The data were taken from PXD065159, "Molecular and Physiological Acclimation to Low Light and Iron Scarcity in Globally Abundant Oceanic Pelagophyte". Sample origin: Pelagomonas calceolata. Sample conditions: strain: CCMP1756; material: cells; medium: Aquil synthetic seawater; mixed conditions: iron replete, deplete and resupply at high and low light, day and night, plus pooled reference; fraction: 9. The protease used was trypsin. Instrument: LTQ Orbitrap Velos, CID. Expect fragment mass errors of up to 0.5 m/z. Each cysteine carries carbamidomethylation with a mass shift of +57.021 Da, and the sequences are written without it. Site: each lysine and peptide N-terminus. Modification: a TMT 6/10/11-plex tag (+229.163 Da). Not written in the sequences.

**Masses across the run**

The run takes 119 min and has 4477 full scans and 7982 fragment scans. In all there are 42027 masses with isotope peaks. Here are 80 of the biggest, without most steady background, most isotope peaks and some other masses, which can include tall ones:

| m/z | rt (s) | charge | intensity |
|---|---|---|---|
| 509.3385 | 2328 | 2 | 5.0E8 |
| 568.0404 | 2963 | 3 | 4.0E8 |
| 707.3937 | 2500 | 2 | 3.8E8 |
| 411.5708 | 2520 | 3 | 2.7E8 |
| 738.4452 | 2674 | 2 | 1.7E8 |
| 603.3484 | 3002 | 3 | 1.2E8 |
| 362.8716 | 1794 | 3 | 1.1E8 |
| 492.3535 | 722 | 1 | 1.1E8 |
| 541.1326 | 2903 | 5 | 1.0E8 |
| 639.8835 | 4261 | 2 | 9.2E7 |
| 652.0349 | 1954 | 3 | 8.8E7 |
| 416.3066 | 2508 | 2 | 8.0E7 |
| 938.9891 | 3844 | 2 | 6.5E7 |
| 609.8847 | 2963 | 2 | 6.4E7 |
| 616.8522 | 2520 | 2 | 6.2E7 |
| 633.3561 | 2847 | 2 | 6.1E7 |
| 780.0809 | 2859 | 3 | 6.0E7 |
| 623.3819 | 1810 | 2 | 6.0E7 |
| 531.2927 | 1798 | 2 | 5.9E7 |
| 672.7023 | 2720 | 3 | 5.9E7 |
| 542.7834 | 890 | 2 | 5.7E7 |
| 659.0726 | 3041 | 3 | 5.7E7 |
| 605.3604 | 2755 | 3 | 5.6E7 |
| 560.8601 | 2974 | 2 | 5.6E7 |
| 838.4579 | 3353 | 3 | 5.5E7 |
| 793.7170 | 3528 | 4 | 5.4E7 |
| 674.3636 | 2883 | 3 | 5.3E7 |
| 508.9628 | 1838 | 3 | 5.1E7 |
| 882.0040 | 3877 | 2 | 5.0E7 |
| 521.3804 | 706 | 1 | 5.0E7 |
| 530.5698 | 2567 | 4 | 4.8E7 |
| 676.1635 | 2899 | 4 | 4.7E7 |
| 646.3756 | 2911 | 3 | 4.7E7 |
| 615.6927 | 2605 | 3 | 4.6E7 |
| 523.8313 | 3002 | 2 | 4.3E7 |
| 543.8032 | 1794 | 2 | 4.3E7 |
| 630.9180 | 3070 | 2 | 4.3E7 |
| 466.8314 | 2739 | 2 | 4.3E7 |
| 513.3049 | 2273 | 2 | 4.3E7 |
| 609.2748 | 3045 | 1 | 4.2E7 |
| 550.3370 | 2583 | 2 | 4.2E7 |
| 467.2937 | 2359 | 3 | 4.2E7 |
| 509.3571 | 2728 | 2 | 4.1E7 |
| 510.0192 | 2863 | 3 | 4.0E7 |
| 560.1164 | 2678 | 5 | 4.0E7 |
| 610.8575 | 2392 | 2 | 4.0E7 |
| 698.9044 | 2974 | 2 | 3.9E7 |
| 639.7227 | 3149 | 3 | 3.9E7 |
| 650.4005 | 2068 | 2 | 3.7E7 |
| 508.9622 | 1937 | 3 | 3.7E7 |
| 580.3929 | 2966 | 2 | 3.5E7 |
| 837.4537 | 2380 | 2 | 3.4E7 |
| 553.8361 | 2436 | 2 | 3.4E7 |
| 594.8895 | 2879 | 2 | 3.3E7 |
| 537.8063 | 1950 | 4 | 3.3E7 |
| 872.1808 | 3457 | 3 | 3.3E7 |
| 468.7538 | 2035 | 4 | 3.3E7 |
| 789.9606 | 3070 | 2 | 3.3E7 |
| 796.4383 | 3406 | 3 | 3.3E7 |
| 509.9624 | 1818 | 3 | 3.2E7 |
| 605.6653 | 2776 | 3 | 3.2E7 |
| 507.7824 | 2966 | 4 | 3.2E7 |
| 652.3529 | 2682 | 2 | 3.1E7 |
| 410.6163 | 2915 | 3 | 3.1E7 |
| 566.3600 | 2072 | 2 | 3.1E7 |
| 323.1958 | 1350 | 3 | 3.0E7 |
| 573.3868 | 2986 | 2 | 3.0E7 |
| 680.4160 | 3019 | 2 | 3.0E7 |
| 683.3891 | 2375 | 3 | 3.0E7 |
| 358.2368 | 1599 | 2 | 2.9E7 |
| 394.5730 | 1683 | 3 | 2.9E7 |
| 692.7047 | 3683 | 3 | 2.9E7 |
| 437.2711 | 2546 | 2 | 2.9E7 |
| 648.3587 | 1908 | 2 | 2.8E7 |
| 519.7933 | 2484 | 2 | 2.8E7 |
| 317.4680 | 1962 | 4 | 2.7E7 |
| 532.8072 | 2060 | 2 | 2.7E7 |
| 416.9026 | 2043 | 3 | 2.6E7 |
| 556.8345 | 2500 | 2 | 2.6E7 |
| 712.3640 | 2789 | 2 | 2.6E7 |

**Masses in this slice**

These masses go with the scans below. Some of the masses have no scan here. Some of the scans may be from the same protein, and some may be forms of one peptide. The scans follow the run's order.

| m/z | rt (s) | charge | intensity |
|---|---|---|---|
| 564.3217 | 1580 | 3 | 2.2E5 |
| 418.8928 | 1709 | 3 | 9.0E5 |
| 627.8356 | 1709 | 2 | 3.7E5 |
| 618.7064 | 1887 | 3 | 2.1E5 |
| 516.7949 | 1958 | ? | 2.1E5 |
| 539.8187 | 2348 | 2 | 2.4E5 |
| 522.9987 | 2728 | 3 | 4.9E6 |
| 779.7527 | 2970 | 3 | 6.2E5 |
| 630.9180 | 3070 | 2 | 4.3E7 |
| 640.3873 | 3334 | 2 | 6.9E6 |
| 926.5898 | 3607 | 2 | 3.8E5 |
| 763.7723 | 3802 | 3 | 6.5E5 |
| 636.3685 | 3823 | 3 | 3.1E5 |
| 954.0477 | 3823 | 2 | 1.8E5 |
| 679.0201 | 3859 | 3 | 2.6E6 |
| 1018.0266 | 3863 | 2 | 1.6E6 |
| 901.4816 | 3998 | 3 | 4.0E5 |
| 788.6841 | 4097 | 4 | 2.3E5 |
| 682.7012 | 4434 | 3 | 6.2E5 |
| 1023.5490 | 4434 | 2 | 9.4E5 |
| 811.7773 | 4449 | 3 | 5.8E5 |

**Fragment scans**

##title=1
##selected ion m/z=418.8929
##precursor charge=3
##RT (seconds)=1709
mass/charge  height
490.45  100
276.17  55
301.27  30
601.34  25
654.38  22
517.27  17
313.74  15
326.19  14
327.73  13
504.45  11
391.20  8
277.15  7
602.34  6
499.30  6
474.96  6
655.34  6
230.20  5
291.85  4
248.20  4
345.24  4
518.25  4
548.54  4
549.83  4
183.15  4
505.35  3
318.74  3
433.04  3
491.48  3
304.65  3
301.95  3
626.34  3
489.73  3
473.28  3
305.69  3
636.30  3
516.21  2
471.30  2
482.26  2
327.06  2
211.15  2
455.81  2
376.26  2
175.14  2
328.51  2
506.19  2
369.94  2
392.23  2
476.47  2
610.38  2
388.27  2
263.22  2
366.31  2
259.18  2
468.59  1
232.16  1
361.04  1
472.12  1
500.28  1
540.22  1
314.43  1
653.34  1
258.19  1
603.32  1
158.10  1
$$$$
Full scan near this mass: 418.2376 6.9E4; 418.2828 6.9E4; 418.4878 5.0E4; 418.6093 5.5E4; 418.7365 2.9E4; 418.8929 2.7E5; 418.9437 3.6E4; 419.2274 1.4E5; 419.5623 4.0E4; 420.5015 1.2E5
Matched peaks: y2 +TR = 276.17 | y3 +D = 391.20 | y4 +L = 504.45 | y5 +P = 601.34 | y5²⁺ = 301.27 | y8²⁺ +ATH = 455.81 | b1 +D = 345.24 | b3 +AT = 517.27 | b4 +H = 654.38 | b4²⁺ = 327.73 | b7²⁺ +PLD = 490.45 | b3-H2O = 499.30 | b4-H2O = 636.30 | y3 iso1 = 392.23 | b3-H2O iso1 = 500.28 | y4 iso1 = 505.35 | b3 iso1 = 518.25 | y5 iso1 = 602.34 | b4 iso1 = 655.34
First choice: DATHPLDTR
Probability: 99%

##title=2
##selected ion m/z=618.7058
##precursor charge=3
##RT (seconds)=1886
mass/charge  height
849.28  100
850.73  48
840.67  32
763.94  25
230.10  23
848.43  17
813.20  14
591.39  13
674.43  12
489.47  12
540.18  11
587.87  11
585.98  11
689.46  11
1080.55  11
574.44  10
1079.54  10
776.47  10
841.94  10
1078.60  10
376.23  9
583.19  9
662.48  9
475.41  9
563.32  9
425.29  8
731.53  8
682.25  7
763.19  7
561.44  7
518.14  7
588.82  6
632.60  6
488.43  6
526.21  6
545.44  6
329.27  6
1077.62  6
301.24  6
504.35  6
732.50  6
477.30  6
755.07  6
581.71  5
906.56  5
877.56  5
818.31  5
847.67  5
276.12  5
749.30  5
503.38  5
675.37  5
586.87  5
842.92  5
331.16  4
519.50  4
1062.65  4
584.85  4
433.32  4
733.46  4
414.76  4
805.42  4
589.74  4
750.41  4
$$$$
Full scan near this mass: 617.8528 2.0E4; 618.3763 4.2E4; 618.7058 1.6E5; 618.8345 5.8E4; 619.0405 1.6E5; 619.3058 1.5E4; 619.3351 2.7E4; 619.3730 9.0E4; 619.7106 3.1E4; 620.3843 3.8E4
Matched peaks: y1 +K = 376.23 | y2 +T = 477.30 | y3 +N = 591.39 | y4 +A = 662.48 | y5 +N = 776.47 | y6 +T = 877.56 | y9²⁺ +YKQ = 763.94 | b1 +V = 329.27 | b3²⁺ +YK = 425.29 | b4²⁺ +Q = 489.47 | b5 +T = 1078.60 | b5²⁺ = 540.18 | b7²⁺ +NA = 632.60 | b8²⁺ +N = 689.46 | b6-H2O²⁺ = 587.87 | a1 = 301.24
First choice: VYKQTNANTK
Probability: 99%

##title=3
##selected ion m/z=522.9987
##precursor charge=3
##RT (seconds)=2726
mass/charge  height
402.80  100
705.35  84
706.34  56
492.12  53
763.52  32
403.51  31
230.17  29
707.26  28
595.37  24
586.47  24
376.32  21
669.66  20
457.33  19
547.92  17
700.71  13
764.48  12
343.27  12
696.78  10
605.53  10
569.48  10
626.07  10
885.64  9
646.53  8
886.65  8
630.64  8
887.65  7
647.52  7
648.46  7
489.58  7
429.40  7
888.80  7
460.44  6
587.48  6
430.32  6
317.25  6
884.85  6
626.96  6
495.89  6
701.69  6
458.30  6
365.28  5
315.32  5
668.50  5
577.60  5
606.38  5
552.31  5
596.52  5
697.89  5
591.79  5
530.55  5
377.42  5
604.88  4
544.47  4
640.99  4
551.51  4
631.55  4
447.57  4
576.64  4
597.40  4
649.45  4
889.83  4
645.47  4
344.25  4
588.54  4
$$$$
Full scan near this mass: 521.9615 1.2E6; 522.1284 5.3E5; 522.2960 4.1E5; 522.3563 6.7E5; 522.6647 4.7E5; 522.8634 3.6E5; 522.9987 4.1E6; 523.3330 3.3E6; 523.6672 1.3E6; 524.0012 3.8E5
Matched peaks: y1 +K = 376.32 | y3²⁺ +AK = 402.80 | y4²⁺ +D = 460.44 | y5²⁺ +A = 495.89 | y6²⁺ +F = 569.48 | y7²⁺ +L = 626.07 | b1 +S = 317.25 | b4 +LFA = 648.46 | b5 +D = 763.52 | y1 iso1 = 377.42 | b4 iso1 = 649.45 | b5 iso1 = 764.48
First choice: SLFADAKK
Probability: 99%

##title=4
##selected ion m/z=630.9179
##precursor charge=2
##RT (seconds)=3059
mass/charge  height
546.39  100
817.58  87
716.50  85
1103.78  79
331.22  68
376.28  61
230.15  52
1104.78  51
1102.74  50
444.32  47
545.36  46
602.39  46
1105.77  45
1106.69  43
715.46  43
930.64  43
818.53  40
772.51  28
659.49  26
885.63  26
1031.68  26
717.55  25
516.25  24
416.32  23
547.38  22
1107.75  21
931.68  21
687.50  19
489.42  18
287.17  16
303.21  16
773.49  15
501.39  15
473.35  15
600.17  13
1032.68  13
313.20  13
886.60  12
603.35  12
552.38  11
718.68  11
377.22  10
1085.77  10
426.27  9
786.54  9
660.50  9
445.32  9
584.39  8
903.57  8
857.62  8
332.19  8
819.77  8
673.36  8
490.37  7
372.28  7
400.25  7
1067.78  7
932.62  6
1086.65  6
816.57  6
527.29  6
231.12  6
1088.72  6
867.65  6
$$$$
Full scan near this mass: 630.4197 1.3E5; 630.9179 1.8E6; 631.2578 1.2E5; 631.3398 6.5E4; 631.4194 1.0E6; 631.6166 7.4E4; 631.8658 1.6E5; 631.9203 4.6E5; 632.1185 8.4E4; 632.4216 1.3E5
Matched peaks: y1 +K = 376.28 | y2 +L = 489.42 | y3 +G = 546.39 | y4 +L = 659.49 | y5 +G = 716.50 | y6 +T = 817.58 | y7 +I = 930.64 | b1 +T = 331.22 | b2 +I = 444.32 | b3 +T = 545.36 | b4 +G = 602.39 | b5 +L = 715.46 | b6 +G = 772.51 | b7 +L = 885.63 | y6-H2O²⁺ = 400.25 | b2-H2O = 426.27 | b3-H2O = 527.29 | b4-H2O = 584.39 | b7-H2O = 867.65 | a1 = 303.21 | a2 = 416.32 | a5 = 687.50 | a7 = 857.62 | y1 iso1 = 377.22 | b2 iso1 = 445.32 | y2 iso1 = 490.37 | y3 iso1 = 547.38 | b4 iso1 = 603.35 | y4 iso1 = 660.50 | y5 iso1 = 717.55 | b6 iso1 = 773.49 | y6 iso1 = 818.53 | b7 iso1 = 886.60 | y7 iso1 = 931.68
First choice: TITGLGLK
Probability: 99%

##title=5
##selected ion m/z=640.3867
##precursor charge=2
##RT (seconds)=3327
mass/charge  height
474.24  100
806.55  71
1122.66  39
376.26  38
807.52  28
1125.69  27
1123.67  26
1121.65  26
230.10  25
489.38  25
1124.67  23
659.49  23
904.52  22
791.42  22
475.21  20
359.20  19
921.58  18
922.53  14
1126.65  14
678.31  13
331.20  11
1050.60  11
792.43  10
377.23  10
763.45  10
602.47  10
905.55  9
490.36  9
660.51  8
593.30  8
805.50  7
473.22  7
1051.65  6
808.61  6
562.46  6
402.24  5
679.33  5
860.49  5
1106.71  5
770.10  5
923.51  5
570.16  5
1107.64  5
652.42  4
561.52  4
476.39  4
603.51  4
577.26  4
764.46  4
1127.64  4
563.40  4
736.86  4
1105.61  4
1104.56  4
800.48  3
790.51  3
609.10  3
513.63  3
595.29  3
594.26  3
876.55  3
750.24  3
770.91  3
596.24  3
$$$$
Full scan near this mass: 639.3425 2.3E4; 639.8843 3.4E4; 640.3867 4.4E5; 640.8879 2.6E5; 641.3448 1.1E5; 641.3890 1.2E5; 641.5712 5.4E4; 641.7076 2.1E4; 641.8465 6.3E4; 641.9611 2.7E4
Matched peaks: y1 +K = 376.26 | y2 +L = 489.38 | y4 +VA = 659.49 | y5 +F = 806.55 | y6 +D = 921.58 | b1 +E = 359.20 | b2 +D = 474.24 | b5 +FVA = 791.42 | b6 +L = 904.52 | a1 = 331.20 | a3 = 593.30 | a5 = 763.45 | a6 = 876.55 | y1 iso1 = 377.23 | b2 iso1 = 475.21 | y2 iso1 = 490.36 | y4 iso1 = 660.51 | b5 iso1 = 792.43 | y5 iso1 = 807.52 | b6 iso1 = 905.55
First choice: EDFVALK
Probability: 55%

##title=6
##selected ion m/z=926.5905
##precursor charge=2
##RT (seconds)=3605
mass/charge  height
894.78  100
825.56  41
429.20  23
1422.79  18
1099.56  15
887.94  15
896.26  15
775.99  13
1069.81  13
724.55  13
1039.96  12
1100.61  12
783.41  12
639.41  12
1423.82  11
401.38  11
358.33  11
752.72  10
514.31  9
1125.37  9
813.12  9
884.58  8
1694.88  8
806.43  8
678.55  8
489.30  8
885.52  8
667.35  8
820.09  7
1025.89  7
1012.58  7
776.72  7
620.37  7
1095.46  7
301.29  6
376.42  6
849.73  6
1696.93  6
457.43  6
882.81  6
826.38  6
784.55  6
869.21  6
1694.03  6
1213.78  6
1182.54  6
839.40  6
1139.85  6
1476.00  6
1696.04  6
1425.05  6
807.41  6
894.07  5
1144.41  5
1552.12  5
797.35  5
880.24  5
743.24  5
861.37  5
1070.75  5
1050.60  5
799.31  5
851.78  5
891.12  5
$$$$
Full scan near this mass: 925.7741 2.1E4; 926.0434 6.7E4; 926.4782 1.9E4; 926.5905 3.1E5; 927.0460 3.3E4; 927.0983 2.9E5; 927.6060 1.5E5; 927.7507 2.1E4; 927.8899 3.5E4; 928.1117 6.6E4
Matched peaks: none made
First choice: no reliable match

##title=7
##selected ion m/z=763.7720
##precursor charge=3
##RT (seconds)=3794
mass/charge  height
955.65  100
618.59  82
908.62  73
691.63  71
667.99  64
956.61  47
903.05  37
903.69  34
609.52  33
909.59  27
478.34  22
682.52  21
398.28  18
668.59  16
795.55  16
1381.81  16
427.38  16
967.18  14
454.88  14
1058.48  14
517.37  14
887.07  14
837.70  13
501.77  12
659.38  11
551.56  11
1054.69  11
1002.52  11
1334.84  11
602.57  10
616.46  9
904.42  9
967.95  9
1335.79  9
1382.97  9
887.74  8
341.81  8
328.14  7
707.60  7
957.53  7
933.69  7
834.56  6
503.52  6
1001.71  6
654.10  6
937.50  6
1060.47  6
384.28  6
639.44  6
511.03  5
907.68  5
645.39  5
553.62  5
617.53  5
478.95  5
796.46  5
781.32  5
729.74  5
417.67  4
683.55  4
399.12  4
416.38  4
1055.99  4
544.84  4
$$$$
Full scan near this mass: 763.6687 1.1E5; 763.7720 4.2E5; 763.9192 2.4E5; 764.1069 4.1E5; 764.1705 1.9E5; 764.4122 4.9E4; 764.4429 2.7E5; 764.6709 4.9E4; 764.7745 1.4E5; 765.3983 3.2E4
Matched peaks: y3 +QLR = 416.38 | y4 +T = 517.37 | y5 +V = 616.46 | y8 +PEL = 955.65 | y8²⁺ = 478.34 | y9 +V = 1054.69 | y12 +PTE = 1381.81 | y12²⁺ = 691.63 | b4 = 682.52 | b4²⁺ = 341.81 | b5 +I = 795.55 | b6 +L = 908.62 | b6²⁺ = 454.88 | b7²⁺ +P = 503.52 | b9²⁺ +TE = 618.59 | b10 +V = 1334.84 | b10²⁺ = 667.99 | b13²⁺ +PEL = 837.70 | b14²⁺ +V = 887.07 | b16²⁺ +TQ = 1001.71 | b17²⁺ +L = 1058.48 | b9-H2O²⁺ = 609.52 | b11-H2O²⁺ = 707.60 | y3-H2O or b5²⁺ = 398.28 | y5 iso1 = 617.53 | b4 iso1 = 683.55 | b5 iso1 = 796.46 | b6 iso1 = 909.59 | y8 iso1 = 956.61 | b10 iso1 = 1335.79 | y12 iso1 = 1382.97
First choice: HSVEILPTEVPELVTQLR
Probability: 99%

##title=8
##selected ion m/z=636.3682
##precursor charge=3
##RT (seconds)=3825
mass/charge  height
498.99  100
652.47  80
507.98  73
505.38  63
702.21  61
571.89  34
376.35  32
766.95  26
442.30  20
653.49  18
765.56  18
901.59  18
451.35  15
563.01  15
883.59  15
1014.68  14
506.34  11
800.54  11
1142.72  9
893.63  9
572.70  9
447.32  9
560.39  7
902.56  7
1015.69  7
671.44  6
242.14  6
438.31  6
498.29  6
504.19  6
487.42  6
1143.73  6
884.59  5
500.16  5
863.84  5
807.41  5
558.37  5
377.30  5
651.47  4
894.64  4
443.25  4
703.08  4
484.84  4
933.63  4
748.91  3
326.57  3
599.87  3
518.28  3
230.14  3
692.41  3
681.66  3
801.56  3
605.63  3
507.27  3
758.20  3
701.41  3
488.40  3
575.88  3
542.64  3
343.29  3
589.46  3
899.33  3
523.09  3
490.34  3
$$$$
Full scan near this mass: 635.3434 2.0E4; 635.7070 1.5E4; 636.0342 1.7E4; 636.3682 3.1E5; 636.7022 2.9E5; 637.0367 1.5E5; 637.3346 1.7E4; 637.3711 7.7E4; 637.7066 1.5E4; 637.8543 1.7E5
Matched peaks: y1 +K = 376.35 | y2 +E = 505.38 | y3 +F = 652.47 | y4 +L = 765.56 | y5 +Q = 893.63 | y5²⁺ = 447.32 | b3 +QAE = 558.37 | b4 +L = 671.44 | b5 +E = 800.54 | b6 +T = 901.59 | b6²⁺ = 451.35 | b7 +I = 1014.68 | b7²⁺ = 507.98 | b8 +Q = 1142.72 | b8²⁺ = 571.89 | b10²⁺ +LF = 702.21 | y2-H2O = 487.42 | b6-H2O = 883.59 | b6-H2O²⁺ = 442.30 | b7-H2O²⁺ = 498.99 | b8-H2O²⁺ = 563.01 | y1 iso1 = 377.30 | y2 iso1 = 506.34 | b5 iso1 = 801.56 | y5 iso1 = 894.64 | b6 iso1 = 902.56 | b7 iso1 = 1015.69 | b8 iso1 = 1143.73
First choice: QAELETIQLFEK
Probability: 99%

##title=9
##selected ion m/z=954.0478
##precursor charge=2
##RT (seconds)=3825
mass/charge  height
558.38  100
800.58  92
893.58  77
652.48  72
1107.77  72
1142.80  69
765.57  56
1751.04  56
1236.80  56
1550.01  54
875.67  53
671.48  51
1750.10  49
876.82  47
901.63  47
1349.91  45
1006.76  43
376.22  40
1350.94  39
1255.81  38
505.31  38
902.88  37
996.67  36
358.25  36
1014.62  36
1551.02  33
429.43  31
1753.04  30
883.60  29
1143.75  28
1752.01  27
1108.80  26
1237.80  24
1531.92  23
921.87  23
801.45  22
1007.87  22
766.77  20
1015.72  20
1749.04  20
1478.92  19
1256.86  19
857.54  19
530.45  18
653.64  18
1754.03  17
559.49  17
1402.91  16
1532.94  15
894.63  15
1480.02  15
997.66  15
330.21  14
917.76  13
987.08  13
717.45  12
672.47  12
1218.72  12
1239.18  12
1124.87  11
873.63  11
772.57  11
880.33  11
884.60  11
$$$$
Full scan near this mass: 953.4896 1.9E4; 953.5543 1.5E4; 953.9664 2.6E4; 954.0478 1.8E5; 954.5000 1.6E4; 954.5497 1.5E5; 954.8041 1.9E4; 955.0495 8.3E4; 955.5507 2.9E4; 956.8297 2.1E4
Same neutral mass as scan 8, in a different charge state and at about the same time. Shared peaks include scan 8's b6, b7, b8, y1, y2, y3, y4 and y5.
Matched peaks: y1 +K = 376.22 | y2 +E = 505.31 | y3 +F = 652.48 | y4 +L = 765.57 | y5 +Q = 893.58 | y6 +I = 1006.76 | y7 +T = 1107.77 | y8 +E = 1236.80 | y9 +L = 1349.91 | y10 +E = 1478.92 | y11 +A = 1550.01 | b1 +Q = 358.25 | b2 +A = 429.43 | b3 +E = 558.38 | b4 +L = 671.48 | b5 +E = 800.58 | b6 +T = 901.63 | b7 +I = 1014.62 | b8 +Q = 1142.80 | b9 +L = 1255.81 | b10 +F = 1402.91 | b11 +E = 1531.92 | y8-H2O = 1218.72 | b6-H2O = 883.60 | b7-H2O = 996.67 | a1 = 330.21 | a3 = 530.45 | a5 = 772.57 | b3 iso1 = 559.49 | y3 iso1 = 653.64 | b4 iso1 = 672.47 | b5 iso1 = 801.45 | b6-H2O iso1 = 884.60 | y5 iso1 = 894.63 | y6 iso1 = 1007.87 | b7 iso1 = 1015.72 | y7 iso1 = 1108.80 | b8 iso1 = 1143.75 | b9 iso1 = 1256.86 | y9 iso1 = 1350.94 | y10 iso1 = 1480.02 | y11 iso1 = 1551.02
First choice: QAELETIQLFEK
Probability: 99%

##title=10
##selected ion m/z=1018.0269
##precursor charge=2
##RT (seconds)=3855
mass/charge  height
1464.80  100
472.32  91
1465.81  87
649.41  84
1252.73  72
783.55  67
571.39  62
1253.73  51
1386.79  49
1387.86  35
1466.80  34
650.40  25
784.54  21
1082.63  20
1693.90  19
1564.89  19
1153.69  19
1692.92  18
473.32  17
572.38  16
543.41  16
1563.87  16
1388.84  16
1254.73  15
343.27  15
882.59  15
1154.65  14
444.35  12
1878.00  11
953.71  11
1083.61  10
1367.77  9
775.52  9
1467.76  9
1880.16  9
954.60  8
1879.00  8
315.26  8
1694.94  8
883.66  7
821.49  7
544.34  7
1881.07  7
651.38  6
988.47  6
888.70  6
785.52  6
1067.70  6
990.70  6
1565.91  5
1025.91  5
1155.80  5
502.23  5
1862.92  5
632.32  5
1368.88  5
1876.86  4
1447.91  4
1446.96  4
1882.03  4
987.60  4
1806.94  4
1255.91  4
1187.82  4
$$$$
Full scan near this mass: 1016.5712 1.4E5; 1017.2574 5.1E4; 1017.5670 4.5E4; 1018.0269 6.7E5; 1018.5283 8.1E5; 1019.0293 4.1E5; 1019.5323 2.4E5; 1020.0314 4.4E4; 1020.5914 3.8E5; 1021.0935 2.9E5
Matched peaks: y5 = 502.23 | y6 +F = 649.41 | y8 +GD = 821.49 | y11 +GGF = 1082.63 | y12 +A = 1153.69 | y13 +V = 1252.73 | y14 +D = 1367.77 | y15 +P = 1464.80 | y16 +V = 1563.87 | y17 +E = 1692.92 | b1 +I = 343.27 | b2 +E = 472.32 | b3 +V = 571.39 | b5 +PD = 783.55 | b6 +V = 882.59 | b7 +A = 953.71 | b9 +GG = 1067.70 | b12 +FGD = 1386.79 | y6-NH3 = 632.32 | y15-NH3 = 1447.91 | a1 = 315.26 | a2 = 444.35 | a3 = 543.41 | b2 iso1 = 473.32 | b3 iso1 = 572.38 | y6 iso1 = 650.40 | b5 iso1 = 784.54 | b6 iso1 = 883.66 | b7 iso1 = 954.60 | y11 iso1 = 1083.61 | y12 iso1 = 1154.65 | y13 iso1 = 1253.73 | b12 iso1 = 1387.86 | y15 iso1 = 1465.81 | y17 iso1 = 1693.90
First choice: IEVPDVAGGFGDFGAAQR
Probability: 99%

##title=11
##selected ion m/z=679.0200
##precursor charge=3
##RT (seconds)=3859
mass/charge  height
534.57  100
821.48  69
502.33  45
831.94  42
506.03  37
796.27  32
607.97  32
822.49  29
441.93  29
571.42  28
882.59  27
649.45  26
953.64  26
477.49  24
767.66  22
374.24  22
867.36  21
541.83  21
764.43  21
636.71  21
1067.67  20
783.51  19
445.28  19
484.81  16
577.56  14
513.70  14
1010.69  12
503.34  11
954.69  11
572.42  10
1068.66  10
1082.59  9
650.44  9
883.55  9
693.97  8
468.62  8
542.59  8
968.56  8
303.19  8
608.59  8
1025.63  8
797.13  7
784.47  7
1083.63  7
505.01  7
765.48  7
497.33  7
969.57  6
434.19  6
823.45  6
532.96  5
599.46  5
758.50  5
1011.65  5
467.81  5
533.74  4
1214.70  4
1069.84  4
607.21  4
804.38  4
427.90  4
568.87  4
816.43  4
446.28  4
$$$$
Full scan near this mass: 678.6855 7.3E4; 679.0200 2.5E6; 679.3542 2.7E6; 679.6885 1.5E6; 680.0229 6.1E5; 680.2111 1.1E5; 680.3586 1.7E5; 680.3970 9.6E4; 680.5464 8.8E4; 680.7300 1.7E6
Same neutral mass as scan 10, in a different charge state and at about the same time. The peaks in common include scan 10's b5, b6, b7, b9, y5, y6, y8 and y11.
Matched peaks: y2 +QR = 303.19 | y3 +A = 374.24 | y4 +A = 445.28 | y5 +G = 502.33 | y6 +F = 649.45 | y7 +D = 764.43 | y8 +G = 821.48 | y9 +F = 968.56 | y9²⁺ = 484.81 | y10 +G = 1025.63 | y10²⁺ = 513.70 | y11 +G = 1082.59 | y11²⁺ = 541.83 | y12²⁺ +A = 577.56 | b3 +IEV = 571.42 | b5 +PD = 783.51 | b6 +V = 882.59 | b6²⁺ = 441.93 | b7 +A = 953.64 | b7²⁺ = 477.49 | b8 +G = 1010.69 | b8²⁺ = 506.03 | b9 +G = 1067.67 | b9²⁺ = 534.57 | b10 +F = 1214.70 | b10²⁺ = 607.97 | b11²⁺ +G = 636.71 | b12²⁺ +D = 693.97 | b13²⁺ +F = 767.66 | b14²⁺ +G = 796.27 | b16²⁺ +AA = 867.36 | y8-NH3 = 804.38 | y11-H2O²⁺ = 532.96 | b13-H2O²⁺ = 758.50 | y4 iso1 = 446.28 | y5 iso1 = 503.34 | b3 iso1 = 572.42 | b5 iso1 = 784.47 | y8 iso1 = 822.49 | b6 iso1 = 883.55 | b7 iso1 = 954.69 | y9 iso1 = 969.57 | b8 iso1 = 1011.65 | b9 iso1 = 1068.66 | y11 iso1 = 1083.63
First choice: IEVPDVAGGFGDFGAAQR
Probability: 99%

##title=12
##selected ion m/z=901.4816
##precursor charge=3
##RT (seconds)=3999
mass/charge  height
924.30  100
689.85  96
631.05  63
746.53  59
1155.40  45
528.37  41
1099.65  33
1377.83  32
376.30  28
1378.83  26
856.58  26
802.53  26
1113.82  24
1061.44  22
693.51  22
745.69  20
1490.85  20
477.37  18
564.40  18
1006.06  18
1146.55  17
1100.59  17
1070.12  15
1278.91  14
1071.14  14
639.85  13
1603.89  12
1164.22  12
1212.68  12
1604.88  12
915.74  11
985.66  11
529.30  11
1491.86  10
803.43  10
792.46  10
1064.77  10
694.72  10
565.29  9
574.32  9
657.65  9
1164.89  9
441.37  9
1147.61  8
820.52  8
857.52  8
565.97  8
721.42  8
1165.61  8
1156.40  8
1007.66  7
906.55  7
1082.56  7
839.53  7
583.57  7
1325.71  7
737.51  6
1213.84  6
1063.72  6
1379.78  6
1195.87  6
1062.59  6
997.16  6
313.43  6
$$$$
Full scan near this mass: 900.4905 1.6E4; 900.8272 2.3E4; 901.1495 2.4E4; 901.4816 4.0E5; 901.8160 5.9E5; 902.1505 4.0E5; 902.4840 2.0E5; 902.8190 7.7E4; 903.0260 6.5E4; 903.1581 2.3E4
Matched peaks: y1 +K = 376.30 | y2 +T = 477.37 | y3 +S = 564.40 | y4 +E = 693.51 | y5 +Y = 856.58 | y6 +E = 985.66 | y7 +N = 1099.65 | y8 +L = 1212.68 | y9 +I = 1325.71 | b5 = 721.42 | b6 +A = 792.46 | b7 +N = 906.55 | b8 +T = 1007.66 | b10 +GT = 1165.61 | b10²⁺ = 583.57 | b11²⁺ +L = 639.85 | b12 +V = 1377.83 | b12²⁺ = 689.85 | b13 +I = 1490.85 | b14 +L = 1603.89 | b14²⁺ = 802.53 | b16²⁺ +NE = 924.30 | b18²⁺ +YE = 1070.12 | b19²⁺ +S = 1113.82 | y7-NH3 = 1082.56 | b10-H2O²⁺ = 574.32 | b11-H2O²⁺ = 631.05 | b20-H2O²⁺ = 1155.40 | y5 iso1 = 857.52 | y7 iso1 = 1100.59 | y8 iso1 = 1213.84 | b12 iso1 = 1378.83 | b13 iso1 = 1491.86 | b14 iso1 = 1604.88
First choice: FGDTAANTGTLVILNEYESTK
Probability: 99%

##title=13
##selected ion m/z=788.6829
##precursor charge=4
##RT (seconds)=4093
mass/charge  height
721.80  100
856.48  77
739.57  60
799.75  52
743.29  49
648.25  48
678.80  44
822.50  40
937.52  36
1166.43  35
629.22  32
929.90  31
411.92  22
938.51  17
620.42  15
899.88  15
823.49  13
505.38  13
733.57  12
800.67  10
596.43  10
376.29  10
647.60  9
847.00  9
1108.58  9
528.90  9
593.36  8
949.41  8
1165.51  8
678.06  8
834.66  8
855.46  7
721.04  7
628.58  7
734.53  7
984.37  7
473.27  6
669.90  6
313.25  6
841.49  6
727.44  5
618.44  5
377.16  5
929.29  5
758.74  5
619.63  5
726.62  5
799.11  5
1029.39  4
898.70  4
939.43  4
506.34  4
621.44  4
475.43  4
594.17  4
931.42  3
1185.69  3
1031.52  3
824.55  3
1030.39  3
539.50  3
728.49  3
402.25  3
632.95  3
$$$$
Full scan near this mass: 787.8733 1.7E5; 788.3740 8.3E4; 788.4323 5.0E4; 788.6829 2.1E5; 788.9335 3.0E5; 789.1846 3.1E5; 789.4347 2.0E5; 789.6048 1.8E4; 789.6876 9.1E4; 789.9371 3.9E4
Matched peaks: y1 +K = 376.29 | y2 +Y = 539.50 | y3 +G = 596.43 | y5 +PE = 822.50 | y5²⁺ = 411.92 | y6 +D = 937.52 | y7²⁺ +K = 648.25 | y8²⁺ +F = 721.80 | y10²⁺ +LL = 834.66 | y13²⁺ +AVE = 984.37 | b2 +TA = 402.25 | b4 +PE = 628.58 | b5 +V = 727.44 | b6 +N = 841.49 | b9²⁺ +SGA = 528.90 | b10 +E = 1185.69 | b10²⁺ = 593.36 | b11²⁺ +A = 629.22 | b12²⁺ +V = 678.80 | b13²⁺ +E = 743.29 | b14²⁺ +L = 799.75 | b16²⁺ +LF = 929.90 | b17²⁺ +K = 1108.58 | b18²⁺ +D = 1165.51 | b15-H2O²⁺ = 847.00 | b5 iso1 = 728.49 | y6 iso1 = 938.51
First choice: TAPEVNSGAEAVELLFKDPEGYK
Probability: 99%

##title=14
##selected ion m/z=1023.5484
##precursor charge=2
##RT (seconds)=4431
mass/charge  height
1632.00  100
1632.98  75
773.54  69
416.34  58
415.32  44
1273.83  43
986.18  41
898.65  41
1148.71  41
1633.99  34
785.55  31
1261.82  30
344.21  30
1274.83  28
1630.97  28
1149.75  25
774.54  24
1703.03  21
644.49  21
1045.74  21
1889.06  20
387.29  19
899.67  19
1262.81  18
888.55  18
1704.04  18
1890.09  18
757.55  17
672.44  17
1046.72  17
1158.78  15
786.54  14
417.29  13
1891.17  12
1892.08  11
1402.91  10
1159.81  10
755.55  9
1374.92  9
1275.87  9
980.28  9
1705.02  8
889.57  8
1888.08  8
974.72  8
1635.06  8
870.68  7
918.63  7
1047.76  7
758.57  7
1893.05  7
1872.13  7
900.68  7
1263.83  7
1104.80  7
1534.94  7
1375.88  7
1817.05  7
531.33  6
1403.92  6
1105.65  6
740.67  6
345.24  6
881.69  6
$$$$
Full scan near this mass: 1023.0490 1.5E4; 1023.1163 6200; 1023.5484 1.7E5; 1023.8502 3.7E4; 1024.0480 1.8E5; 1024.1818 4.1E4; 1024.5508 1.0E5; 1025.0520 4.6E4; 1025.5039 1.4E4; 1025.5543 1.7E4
Matched peaks: y4 = 416.34 | y5 +D = 531.33 | y6 +I = 644.49 | y7 +E = 773.54 | y8 +D = 888.55 | y10 +FI = 1148.71 | y11 +I = 1261.82 | y12 +I = 1374.92 | y13 +C = 1534.94 | y14 +P = 1632.00 | y15 +A = 1703.03 | b1 +N = 344.21 | b2 +A = 415.32 | b4 +PC = 672.44 | b5 +I = 785.55 | b6 +I = 898.65 | b7 +F = 1045.74 | b8 +I = 1158.78 | b9 +D = 1273.83 | b10 +E = 1402.91 | b12 +ID = 1630.97 | b15 +AIG = 1872.13 | y7-H2O = 755.55 | b6-NH3 = 881.69 | a2 = 387.29 | a5 = 757.55 | y4 iso1 = 417.29 | y7 iso1 = 774.54 | b5 iso1 = 786.54 | y8 iso1 = 889.57 | b6 iso1 = 899.67 | b7 iso1 = 1046.72 | y10 iso1 = 1149.75 | b8 iso1 = 1159.81 | y11 iso1 = 1262.81 | b9 iso1 = 1274.83 | y12 iso1 = 1375.88 | b10 iso1 = 1403.92 | y14 iso1 = 1632.98 | y15 iso1 = 1704.04
First choice: NAPCIIFIDEIDAIGR
Probability: 99%

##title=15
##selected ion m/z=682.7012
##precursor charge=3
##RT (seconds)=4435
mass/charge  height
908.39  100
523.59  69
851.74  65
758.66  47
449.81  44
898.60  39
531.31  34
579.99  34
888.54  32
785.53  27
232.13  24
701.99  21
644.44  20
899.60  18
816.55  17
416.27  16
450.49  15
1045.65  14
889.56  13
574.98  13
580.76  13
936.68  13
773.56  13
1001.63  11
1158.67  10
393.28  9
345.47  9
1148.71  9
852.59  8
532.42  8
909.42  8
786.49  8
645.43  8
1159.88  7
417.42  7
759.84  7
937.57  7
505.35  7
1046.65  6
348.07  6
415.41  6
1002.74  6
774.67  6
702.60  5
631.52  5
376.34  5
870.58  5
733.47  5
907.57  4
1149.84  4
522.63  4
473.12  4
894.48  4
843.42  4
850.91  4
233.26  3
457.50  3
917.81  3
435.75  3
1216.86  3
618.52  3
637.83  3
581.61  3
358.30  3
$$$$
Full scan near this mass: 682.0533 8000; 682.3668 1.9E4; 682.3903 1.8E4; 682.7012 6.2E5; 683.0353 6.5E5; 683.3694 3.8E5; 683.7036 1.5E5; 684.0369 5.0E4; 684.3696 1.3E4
Same neutral mass as scan 14, in a different charge state and at about the same time. Recurring here: that scan's b7, b8, y4, y5, y6, y7, y8 and y10.
Matched peaks: y2 +GR = 232.13 | y3 +I = 345.47 | y4 +A = 416.27 | y5 +D = 531.31 | y6 +I = 644.44 | y7 +E = 773.56 | y8 +D = 888.54 | y9 +I = 1001.63 | y10 +F = 1148.71 | y10²⁺ = 574.98 | y11²⁺ +I = 631.52 | b2 +NA = 415.41 | b5 +PCI = 785.53 | b5²⁺ = 393.28 | b6 +I = 898.60 | b6²⁺ = 449.81 | b7 +F = 1045.65 | b7²⁺ = 523.59 | b8 +I = 1158.67 | b8²⁺ = 579.99 | b10²⁺ +DE = 701.99 | b11²⁺ +I = 758.66 | b13²⁺ +DA = 851.74 | b14²⁺ +I = 908.39 | b15²⁺ +G = 936.68 | y8-H2O²⁺ = 435.75 | y5 iso1 = 532.42 | y6 iso1 = 645.43 | y7 iso1 = 774.67 | b5 iso1 = 786.49 | y8 iso1 = 889.56 | b6 iso1 = 899.60 | y9 iso1 = 1002.74 | b7 iso1 = 1046.65 | y10 iso1 = 1149.84
First choice: NAPCIIFIDEIDAIGR
Probability: 99%

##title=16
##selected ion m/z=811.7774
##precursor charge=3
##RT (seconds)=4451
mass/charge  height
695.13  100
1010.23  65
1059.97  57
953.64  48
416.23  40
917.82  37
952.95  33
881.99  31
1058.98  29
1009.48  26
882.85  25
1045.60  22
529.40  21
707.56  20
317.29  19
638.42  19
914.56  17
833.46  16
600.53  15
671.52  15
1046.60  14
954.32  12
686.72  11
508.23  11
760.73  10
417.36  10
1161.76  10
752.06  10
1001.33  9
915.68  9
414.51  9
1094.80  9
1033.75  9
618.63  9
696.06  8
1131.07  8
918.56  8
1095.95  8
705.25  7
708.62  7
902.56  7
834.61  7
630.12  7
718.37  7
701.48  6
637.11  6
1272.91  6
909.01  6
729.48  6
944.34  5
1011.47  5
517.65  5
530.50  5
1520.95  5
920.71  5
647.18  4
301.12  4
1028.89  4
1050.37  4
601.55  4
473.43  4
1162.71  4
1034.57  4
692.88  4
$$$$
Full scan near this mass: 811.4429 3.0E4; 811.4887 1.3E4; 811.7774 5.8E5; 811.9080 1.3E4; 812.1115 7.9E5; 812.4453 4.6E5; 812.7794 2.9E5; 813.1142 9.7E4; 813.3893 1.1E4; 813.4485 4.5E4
Matched peaks: y3 +AAR = 317.29 | y4 +V = 416.23 | y5 +I = 529.40 | y6 +A = 600.53 | y7 +A = 671.52 | y9 +NE = 914.56 | y10 +M = 1045.60 | y12²⁺ +NL = 637.11 | b7 = 833.46 | b8 +S = 920.71 | b9 +L = 1033.75 | b10 +Q = 1161.76 | b11²⁺ +N = 638.42 | b12²⁺ +L = 695.13 | b13²⁺ +M = 760.73 | b15²⁺ +NE = 881.99 | b16²⁺ +A = 917.82 | b17²⁺ +A = 952.95 | b18²⁺ +I = 1009.48 | b20²⁺ +VA = 1094.80 | b8-H2O = 902.56 | y4 iso1 = 417.36 | y5 iso1 = 530.50 | y6 iso1 = 601.55 | b7 iso1 = 834.61 | y9 iso1 = 915.68 | b9 iso1 = 1034.57 | y10 iso1 = 1046.60 | b10 iso1 = 1162.71
First choice: AIGFSGASLQNLMNEAAIVAAR
Probability: 99%

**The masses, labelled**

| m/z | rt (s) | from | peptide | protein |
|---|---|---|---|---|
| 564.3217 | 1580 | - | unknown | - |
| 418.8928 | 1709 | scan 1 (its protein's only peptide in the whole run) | DATHPLDTR | Uncharacterized protein (A0A8J2SIP7) (rests on one peptide) |
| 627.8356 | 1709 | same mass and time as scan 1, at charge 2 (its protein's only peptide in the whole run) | DATHPLDTR | Uncharacterized protein (A0A8J2SIP7) (rests on one peptide) |
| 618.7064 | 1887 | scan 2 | VYKQTNANTK | ADP,ATP carrier protein (A0A7S4A4T1) |
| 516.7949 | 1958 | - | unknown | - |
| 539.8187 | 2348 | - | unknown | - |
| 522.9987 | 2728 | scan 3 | SLFADAKK | AAA+ ATPase domain-containing protein (A0A8J2X314) |
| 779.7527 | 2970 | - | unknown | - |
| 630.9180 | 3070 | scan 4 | TITGLGLK | 50S ribosomal protein L12, chloroplastic (A0A7S3ZQF9) |
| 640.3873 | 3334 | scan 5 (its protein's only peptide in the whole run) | EDFVALK (uncertain) | Uncharacterized protein (A0A8J2SQ59), if the peptide is right (rests on one peptide) |
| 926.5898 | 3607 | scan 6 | unknown | - |
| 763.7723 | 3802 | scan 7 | HSVEILPTEVPELVTQLR | AAA+ ATPase domain-containing protein (A0A8J2X314) |
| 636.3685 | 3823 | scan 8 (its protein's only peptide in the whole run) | QAELETIQLFEK | PDZ domain-containing protein (A0A8J2SZR3) (rests on one peptide) |
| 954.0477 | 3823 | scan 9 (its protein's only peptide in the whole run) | QAELETIQLFEK | PDZ domain-containing protein (A0A8J2SZR3) (rests on one peptide) |
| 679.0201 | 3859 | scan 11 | IEVPDVAGGFGDFGAAQR | Uncharacterized protein (A0A7S4E7A7) |
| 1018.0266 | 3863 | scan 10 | IEVPDVAGGFGDFGAAQR | Uncharacterized protein (A0A7S4E7A7) |
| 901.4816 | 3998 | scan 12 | FGDTAANTGTLVILNEYESTK | ADP,ATP carrier protein (A0A7S4A4T1) |
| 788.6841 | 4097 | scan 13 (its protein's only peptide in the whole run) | TAPEVNSGAEAVELLFKDPEGYK | Uncharacterized protein (A0A8J2SUF8) (rests on one peptide) |
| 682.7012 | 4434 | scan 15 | NAPCIIFIDEIDAIGR | AAA+ ATPase domain-containing protein (A0A8J2X314) |
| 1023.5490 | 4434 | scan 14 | NAPCIIFIDEIDAIGR | AAA+ ATPase domain-containing protein (A0A8J2X314) |
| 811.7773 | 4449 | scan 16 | AIGFSGASLQNLMNEAAIVAAR | AAA+ ATPase domain-containing protein (A0A8J2X314) |

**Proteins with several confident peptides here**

- Scans 2 and 12: 2 peptides of ADP,ATP carrier protein (PCAL00307_LOCUS19120, A0A7S4A4T1). These scans cover residues 114-134 and 260-269 of its 322 residues.
- Scans 3, 7, 14, 15 and 16: 4 peptides of AAA+ ATPase domain-containing protein (PECAL_6P06590, A0A8J2X314). These scans cover residues 115-132, 294-317 and 413-434 of its 685 residues.